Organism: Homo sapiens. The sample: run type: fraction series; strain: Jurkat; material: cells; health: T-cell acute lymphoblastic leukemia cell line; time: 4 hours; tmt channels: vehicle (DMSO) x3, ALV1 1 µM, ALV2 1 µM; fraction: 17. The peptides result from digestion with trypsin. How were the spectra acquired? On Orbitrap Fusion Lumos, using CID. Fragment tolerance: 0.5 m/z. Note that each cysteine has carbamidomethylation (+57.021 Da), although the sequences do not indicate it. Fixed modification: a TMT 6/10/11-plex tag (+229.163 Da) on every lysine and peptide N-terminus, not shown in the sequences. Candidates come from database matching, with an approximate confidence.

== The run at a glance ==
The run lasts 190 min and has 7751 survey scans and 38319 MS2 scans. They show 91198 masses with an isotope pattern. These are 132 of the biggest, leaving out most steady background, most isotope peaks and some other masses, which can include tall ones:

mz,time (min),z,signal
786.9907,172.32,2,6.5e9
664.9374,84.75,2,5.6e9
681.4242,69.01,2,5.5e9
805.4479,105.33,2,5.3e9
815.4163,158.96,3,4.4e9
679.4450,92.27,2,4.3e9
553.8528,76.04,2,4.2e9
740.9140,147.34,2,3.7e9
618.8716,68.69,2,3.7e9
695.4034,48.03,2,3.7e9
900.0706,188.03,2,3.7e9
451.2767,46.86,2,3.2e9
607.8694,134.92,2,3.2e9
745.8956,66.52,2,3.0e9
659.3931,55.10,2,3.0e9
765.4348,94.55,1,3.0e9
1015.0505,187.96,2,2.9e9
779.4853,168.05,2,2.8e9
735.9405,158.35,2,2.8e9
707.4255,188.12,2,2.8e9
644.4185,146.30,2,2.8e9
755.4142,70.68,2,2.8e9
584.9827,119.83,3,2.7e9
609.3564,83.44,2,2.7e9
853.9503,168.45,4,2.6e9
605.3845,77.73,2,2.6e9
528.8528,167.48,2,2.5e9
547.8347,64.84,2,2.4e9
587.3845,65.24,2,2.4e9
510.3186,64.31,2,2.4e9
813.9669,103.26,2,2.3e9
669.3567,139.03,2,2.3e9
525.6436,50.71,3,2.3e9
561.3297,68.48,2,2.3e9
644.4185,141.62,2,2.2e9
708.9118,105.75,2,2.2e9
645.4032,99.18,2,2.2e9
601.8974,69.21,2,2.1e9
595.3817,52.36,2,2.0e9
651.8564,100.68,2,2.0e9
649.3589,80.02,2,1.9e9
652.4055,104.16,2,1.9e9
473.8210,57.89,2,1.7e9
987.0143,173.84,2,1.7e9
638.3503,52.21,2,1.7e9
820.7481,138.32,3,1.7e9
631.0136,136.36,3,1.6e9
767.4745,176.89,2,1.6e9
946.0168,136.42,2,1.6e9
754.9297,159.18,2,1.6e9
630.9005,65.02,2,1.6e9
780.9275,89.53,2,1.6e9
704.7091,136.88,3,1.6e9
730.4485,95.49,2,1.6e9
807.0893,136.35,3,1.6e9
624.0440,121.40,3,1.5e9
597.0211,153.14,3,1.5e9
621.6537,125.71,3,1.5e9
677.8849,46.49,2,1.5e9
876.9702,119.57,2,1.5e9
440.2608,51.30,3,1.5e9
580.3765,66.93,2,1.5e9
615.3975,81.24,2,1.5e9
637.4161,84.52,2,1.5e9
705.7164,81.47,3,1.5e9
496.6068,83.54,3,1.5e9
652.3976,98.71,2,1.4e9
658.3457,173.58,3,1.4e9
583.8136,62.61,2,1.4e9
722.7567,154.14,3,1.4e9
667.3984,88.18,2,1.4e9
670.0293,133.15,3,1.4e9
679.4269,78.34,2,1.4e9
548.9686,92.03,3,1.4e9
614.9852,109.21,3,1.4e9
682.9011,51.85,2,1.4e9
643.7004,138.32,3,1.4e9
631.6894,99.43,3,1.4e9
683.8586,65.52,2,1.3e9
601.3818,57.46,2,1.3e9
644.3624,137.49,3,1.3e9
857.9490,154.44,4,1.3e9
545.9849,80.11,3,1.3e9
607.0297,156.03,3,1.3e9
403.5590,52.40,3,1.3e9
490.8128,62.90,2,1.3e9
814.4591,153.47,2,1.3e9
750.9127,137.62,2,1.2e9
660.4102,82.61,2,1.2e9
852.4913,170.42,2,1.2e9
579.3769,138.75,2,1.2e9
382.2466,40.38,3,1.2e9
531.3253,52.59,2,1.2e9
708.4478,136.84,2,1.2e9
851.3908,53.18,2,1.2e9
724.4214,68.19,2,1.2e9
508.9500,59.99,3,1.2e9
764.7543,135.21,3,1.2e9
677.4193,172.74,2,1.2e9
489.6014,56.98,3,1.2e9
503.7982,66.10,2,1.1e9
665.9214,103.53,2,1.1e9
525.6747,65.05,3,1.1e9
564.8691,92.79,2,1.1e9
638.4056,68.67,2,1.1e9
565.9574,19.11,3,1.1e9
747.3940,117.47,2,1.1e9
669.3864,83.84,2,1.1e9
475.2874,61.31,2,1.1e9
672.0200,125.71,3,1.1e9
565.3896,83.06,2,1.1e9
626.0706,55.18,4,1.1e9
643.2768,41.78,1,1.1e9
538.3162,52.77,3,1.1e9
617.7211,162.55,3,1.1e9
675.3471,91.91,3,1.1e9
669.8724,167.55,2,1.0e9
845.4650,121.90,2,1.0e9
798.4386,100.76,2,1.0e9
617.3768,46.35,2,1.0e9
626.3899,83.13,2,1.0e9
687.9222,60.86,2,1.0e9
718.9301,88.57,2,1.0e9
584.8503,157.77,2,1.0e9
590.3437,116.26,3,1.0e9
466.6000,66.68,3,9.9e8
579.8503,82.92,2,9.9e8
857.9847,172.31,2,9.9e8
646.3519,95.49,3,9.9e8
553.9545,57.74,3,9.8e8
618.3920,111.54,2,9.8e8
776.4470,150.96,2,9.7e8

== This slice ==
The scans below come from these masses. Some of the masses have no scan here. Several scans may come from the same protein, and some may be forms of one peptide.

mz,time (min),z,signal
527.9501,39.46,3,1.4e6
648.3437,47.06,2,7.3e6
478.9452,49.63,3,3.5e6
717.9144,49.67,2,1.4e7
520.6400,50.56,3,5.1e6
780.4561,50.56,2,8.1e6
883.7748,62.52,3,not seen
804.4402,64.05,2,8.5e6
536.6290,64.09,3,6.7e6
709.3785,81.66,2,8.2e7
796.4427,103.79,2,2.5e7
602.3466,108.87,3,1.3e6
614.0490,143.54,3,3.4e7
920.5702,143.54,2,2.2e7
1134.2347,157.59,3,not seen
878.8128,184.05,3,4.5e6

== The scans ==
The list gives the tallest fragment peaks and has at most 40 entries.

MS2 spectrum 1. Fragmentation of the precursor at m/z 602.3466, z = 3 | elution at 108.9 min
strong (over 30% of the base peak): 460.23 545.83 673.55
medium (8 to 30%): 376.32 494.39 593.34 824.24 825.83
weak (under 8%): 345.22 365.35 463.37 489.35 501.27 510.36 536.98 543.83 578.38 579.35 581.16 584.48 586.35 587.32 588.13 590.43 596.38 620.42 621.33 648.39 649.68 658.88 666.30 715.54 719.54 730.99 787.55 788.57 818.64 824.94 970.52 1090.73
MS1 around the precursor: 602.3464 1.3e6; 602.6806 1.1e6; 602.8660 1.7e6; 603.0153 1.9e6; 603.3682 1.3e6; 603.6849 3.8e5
What it could be:
* DDLREEVVMLK - 99%
Protein: Isoform 4 of Leucine-rich repeat flightless-interacting protein 1 (LRRFIP1, Q32MZ4-4)
Peak annotations:
376.32  y1 +K
489.35  y2 +L
620.42  y3 +M
719.54  y4 +V
818.64  y5 +V
673.55  y9²⁺
730.99  y10²⁺ +D
345.22  b1 +D
460.23  b2 +D
365.35  b4²⁺ +LR
494.39  b6²⁺ +EE
543.83  b7²⁺ +V
593.34  b8²⁺ +V
658.88  b9²⁺ +M
715.54  b10²⁺ +L
970.52  b6-NH3
621.33  y3+i

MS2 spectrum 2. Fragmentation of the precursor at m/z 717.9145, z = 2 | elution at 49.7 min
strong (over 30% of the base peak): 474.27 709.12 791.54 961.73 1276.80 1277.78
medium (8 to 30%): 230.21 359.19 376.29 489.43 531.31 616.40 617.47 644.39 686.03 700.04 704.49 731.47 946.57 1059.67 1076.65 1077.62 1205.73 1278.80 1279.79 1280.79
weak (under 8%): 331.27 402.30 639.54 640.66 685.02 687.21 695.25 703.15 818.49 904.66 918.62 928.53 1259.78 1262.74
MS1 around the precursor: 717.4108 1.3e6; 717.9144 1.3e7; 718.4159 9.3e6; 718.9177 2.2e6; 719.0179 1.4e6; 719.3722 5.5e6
What it could be:
* EDGLSSQLK - 99%
Protein: Msx2-interacting protein (SPEN, Q96T58)
Peak annotations:
376.29  y1 +K
489.43  y2 +L
617.47  y3 +Q
704.49  y4 +S
791.54  y5 +S
904.66  y6 +L
961.73  y7 +G
1076.65  y8 +D
359.19  b1 +E
474.27  b2 +D
531.31  b3 +G
644.39  b4 +L
731.47  b5 +S
818.49  b6 +S
946.57  b7 +Q
928.53  b7-H2O
331.27  a1
616.40  a4
918.62  a7
1059.67  b8 or y8-NH3
709.12  precursor-H2O²⁺
1077.62  y8+i

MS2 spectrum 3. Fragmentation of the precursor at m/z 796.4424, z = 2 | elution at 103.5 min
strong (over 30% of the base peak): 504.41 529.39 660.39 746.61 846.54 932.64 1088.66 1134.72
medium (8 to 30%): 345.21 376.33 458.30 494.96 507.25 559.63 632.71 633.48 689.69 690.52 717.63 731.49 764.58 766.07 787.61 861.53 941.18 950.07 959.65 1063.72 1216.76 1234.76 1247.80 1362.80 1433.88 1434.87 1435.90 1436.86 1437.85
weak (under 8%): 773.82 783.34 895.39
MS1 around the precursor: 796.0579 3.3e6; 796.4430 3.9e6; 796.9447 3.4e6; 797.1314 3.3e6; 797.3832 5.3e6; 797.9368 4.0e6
What it could be:
* DLAMADLEQK - 99%
Protein: TNF receptor-associated factor 2 (TRAF2, Q12933)
Peak annotations:
376.33  y1 +K
504.41  y2 +Q
633.48  y3 +E
746.61  y4 +L
861.53  y5 +D
932.64  y6 +A
1063.72  y7 +M
1134.72  y8 +A
1247.80  y9 +L
345.21  b1 +D
458.30  b2 +L
529.39  b3 +A
660.39  b4 +M
731.49  b5 +A
846.54  b6 +D
959.65  b7 +L
1088.66  b8 +E
1216.76  b9 +Q
787.61  precursor-H2O²⁺

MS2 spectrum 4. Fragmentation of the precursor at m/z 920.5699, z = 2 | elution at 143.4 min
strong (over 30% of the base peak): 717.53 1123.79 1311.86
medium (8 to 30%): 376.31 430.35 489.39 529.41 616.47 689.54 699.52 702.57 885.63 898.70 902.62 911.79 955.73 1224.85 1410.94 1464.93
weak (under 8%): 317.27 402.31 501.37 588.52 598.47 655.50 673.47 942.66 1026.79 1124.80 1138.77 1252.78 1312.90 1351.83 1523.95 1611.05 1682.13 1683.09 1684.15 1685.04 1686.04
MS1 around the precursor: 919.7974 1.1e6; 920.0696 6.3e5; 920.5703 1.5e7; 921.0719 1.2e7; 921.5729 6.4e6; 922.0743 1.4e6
What it could be:
* SLVSTPAGPVNVLK - 99%
Protein: Msx2-interacting protein (SPEN, Q96T58)
Peak annotations:
376.31  y1 +K
489.39  y2 +L
588.52  y3 +V
702.57  y4 +N
898.70  y6 +PV
955.73  y7 +G
1026.79  y8 +A
1123.79  y9 +P
1224.85  y10 +T
1311.86  y11 +S
1410.94  y12 +V
1523.95  y13 +L
317.27  b1 +S
430.35  b2 +L
529.41  b3 +V
616.47  b4 +S
717.53  b5 +T
885.63  b7 +PA
942.66  b8 +G
1138.77  b10 +PV
1252.78  b11 +N
1351.83  b12 +V
1464.93  b13 +L
598.47  b4-H2O
699.52  b5-H2O
402.31  a2
501.37  a3
689.54  a5
911.79  precursor-H2O²⁺
1124.80  y9+i
1312.90  y11+i

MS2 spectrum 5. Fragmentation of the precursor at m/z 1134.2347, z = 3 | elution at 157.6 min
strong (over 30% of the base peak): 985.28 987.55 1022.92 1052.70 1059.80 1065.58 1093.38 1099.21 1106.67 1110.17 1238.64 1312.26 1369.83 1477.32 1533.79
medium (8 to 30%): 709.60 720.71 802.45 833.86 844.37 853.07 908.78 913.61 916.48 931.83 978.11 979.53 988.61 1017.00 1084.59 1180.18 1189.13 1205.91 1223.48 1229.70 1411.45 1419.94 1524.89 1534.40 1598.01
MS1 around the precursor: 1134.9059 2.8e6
What it could be:
* KGDVVHCWYTGTLQDGTVFDTNIQTS - 99%
Protein: Peptidyl-prolyl cis-trans isomerase FKBP3 (FKBP3, Q00688)
Peak annotations:
802.45  b9²⁺
853.07  b10²⁺ +T
1052.70  b14²⁺
1110.17  b15²⁺ +D
1189.13  b17²⁺ +GT
1238.64  b18²⁺ +V
1312.26  b19²⁺ +F
1369.83  b20²⁺ +D
913.61  b20³⁺
1477.32  b22²⁺ +TN
985.28  b22³⁺
1533.79  b23²⁺ +I
1022.92  b23³⁺
1598.01  b24²⁺ +Q
1065.58  b24³⁺
1099.21  b25³⁺ +T
1180.18  b17-H2O²⁺
1229.70  b18-H2O²⁺
1411.45  b21-H2O²⁺
1524.89  b23-H2O²⁺

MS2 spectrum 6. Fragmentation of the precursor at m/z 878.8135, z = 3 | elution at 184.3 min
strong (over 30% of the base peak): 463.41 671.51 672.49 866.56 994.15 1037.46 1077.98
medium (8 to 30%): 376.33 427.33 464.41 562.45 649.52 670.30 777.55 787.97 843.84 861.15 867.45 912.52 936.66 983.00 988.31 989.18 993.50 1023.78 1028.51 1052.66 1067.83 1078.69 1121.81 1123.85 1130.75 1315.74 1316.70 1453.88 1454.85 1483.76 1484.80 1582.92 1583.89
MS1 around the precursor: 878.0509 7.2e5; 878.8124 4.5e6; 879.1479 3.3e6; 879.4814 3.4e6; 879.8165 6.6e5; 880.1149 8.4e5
What it could be:
* ISQIPPASAMDIEFQQSVSK - 99%
Protein: Msx2-interacting protein (SPEN, Q96T58)
Peak annotations:
376.33  y1 +K
463.41  y2 +S
562.45  y3 +V
649.52  y4 +S
777.55  y5 +Q
1052.66  y7 +FQ
983.00  y16²⁺
671.51  b4
936.66  b7 +PPA
1023.78  b8 +S
1453.88  b12
1582.92  b13 +E
993.50  b16²⁺ +FQQ
1037.46  b17²⁺ +S
1077.98  b18-H2O²⁺
464.41  y2+i
672.49  b4+i
1454.85  b12+i

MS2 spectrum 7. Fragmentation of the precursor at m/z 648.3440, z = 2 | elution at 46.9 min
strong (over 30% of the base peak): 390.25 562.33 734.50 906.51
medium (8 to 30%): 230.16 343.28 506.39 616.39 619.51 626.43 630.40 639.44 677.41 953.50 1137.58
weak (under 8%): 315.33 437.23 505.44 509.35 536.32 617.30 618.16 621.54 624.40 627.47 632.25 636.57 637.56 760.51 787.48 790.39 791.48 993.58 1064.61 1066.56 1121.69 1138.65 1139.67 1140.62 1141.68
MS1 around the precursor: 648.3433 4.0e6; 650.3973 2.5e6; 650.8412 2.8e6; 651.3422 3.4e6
What it could be:
* IYLN[+0.9840]GDGTGR - 99%
Protein: TNF receptor-associated factor 2 (TRAF2, Q12933)
Peak annotations:
390.25  y4
505.44  y5 +D
562.33  y6 +G
677.41  y7 +N[+0.9840]
790.39  y8 +L
953.50  y9 +Y
343.28  b1 +I
506.39  b2 +Y
619.51  b3 +L
734.50  b4 +N[+0.9840]
791.48  b5 +G
906.51  b6 +D
1064.61  b8 +GT
1121.69  b9 +G
639.44  precursor-H2O²⁺

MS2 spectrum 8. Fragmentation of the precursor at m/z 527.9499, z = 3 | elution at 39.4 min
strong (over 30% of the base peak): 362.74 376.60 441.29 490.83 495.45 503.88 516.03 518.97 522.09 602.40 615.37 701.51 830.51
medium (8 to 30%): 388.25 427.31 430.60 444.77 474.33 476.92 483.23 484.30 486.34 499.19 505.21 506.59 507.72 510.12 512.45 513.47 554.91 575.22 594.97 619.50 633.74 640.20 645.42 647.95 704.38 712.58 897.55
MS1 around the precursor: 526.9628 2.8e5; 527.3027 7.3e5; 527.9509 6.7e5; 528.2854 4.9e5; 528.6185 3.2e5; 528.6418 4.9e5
What it could be:
* QQEHEVQWLR - 99%
Protein: TNF receptor-associated factor 2 (TRAF2, Q12933)
Peak annotations:
474.33  y3 +WLR
602.40  y4 +Q
701.51  y5 +V
830.51  y6 +E
484.30  y7²⁺ +H
486.34  b2 +QQ
615.37  b3 +E
441.29  b5²⁺ +HE
490.83  b6²⁺ +V
554.91  b7²⁺ +Q
647.95  b8²⁺ +W
704.38  b9²⁺ +L
522.09  precursor-H2O³⁺

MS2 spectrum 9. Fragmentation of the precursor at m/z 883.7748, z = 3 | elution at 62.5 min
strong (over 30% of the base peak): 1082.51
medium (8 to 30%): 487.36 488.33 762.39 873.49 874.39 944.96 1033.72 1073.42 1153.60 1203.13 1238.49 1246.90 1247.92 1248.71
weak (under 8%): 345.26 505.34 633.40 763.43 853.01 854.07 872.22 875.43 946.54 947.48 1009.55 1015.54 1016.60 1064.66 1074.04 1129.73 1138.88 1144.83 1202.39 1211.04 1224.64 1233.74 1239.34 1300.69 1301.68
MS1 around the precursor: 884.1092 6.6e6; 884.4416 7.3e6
What it could be:
* DCQELASISVGSGSRPSSDLQAR - 99%
Protein: Msx2-interacting protein (SPEN, Q96T58)
Peak annotations:
487.36  y4
873.49  y8
944.96  y19²⁺
345.26  b1 +D
505.34  b2 +C
633.40  b3 +Q
762.39  b4 +E
946.54  b6 +LA
1033.72  b7 +S
1233.74  b9 +IS
1082.51  b19²⁺
1138.88  b20²⁺ +L
1238.49  b22²⁺ +QA
1300.69  y13-NH3
1073.42  y21²⁺ or b19-H2O²⁺
488.33  y4+i
763.43  b4+i
947.48  b6+i

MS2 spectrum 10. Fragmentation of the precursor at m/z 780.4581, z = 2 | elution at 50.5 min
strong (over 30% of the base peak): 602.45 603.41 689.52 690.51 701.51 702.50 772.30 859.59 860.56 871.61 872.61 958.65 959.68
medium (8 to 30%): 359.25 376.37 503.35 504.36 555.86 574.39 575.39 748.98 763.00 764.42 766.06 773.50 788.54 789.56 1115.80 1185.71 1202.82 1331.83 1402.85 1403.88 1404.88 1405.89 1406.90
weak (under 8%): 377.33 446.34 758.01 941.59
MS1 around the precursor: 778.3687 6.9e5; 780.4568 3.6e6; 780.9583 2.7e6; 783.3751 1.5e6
What it could be:
* ESGVVAVSPEK - 99%
Protein: Msx2-interacting protein (SPEN, Q96T58)
Peak annotations:
376.37  y1 +K
689.52  y4 +SPE
788.54  y5 +V
859.59  y6 +A
958.65  y7 +V
359.25  b1 +E
446.34  b2 +S
503.35  b3 +G
701.51  b5 +VV
871.61  b7 +AV
574.39  a4
602.45  y3 or b4
377.33  y1+i

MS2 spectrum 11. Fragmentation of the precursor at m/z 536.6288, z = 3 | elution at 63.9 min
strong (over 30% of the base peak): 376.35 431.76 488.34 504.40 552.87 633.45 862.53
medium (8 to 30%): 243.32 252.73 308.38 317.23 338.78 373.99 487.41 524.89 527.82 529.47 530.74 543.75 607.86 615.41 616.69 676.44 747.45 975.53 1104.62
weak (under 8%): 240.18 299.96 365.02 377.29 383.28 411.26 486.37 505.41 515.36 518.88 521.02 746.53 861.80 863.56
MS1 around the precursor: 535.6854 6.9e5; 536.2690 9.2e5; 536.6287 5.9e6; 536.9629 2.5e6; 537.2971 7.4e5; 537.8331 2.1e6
Against scan 3, the neutral mass is about 15.99 Da heavier. Recurring here: scan 3's b3, y1, y2, y3 and y4. Moved by the same mass: scan 3's b4 to 676.44, b5 to 747.45, b6 to 862.53, b7 to 975.53, b8 to 1104.62.
What it could be:
* DLAM[+15.9949]ADLEQK - 99%
Protein: TNF receptor-associated factor 2 (TRAF2, Q12933)
Peak annotations:
376.35  y1 +K
504.40  y2 +Q
252.73  y2²⁺
633.45  y3 +E
746.53  y4 +L
373.99  y4²⁺
529.47  b3 +DLA
676.44  b4 +M[+15.9949]
338.78  b4²⁺
747.45  b5 +A
862.53  b6 +D
975.53  b7 +L
488.34  b7²⁺
1104.62  b8 +E
552.87  b8²⁺
616.69  b9²⁺ +Q
486.37  y2-H2O
487.41  y2-NH3
615.41  y3-H2O
543.75  b8-H2O²⁺
607.86  b9-H2O²⁺
317.23  a1 or y3²⁺
530.74  precursor-H2O³⁺
377.29  y1+i
505.41  y2+i
863.56  b6+i

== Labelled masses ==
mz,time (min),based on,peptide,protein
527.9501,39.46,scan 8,QQEHEVQWLR,TRAF2
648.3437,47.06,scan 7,IYLN[+0.9840]GDGTGR,TRAF2
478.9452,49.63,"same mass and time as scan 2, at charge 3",EDGLSSQLK,SPEN
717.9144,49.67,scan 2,EDGLSSQLK,SPEN
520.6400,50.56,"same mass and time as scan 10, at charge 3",ESGVVAVSPEK,SPEN
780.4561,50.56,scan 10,ESGVVAVSPEK,SPEN
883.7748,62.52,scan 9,DCQELASISVGSGSRPSSDLQAR,SPEN
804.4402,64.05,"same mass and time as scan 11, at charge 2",DLAM[+15.9949]ADLEQK,TRAF2
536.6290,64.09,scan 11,DLAM[+15.9949]ADLEQK,TRAF2
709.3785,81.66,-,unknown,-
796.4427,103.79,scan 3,DLAMADLEQK,TRAF2
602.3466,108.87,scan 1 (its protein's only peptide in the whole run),DDLREEVVMLK,LRRFIP1 (rests on one peptide)
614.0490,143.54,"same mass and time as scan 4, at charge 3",SLVSTPAGPVNVLK,SPEN
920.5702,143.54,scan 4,SLVSTPAGPVNVLK,SPEN
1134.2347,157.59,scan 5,KGDVVHCWYTGTLQDGTVFDTNIQTS,FKBP3
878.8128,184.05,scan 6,ISQIPPASAMDIEFQQSVSK,SPEN

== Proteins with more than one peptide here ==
- Scans 2, 4, 6, 9 and 10: 5 peptides of Msx2-interacting protein (SPEN, Q96T58). These scans cover residues 1065-1087, 2113-2123, 2130-2138, 2681-2694 and 2834-2853 of its 3664 residues.
- Scans 3, 7, 8 and 11: 3 peptides of TNF receptor-associated factor 2 (TRAF2, Q12933). These scans cover residues 232-241, 332-341 and 394-403 of its 501 residues.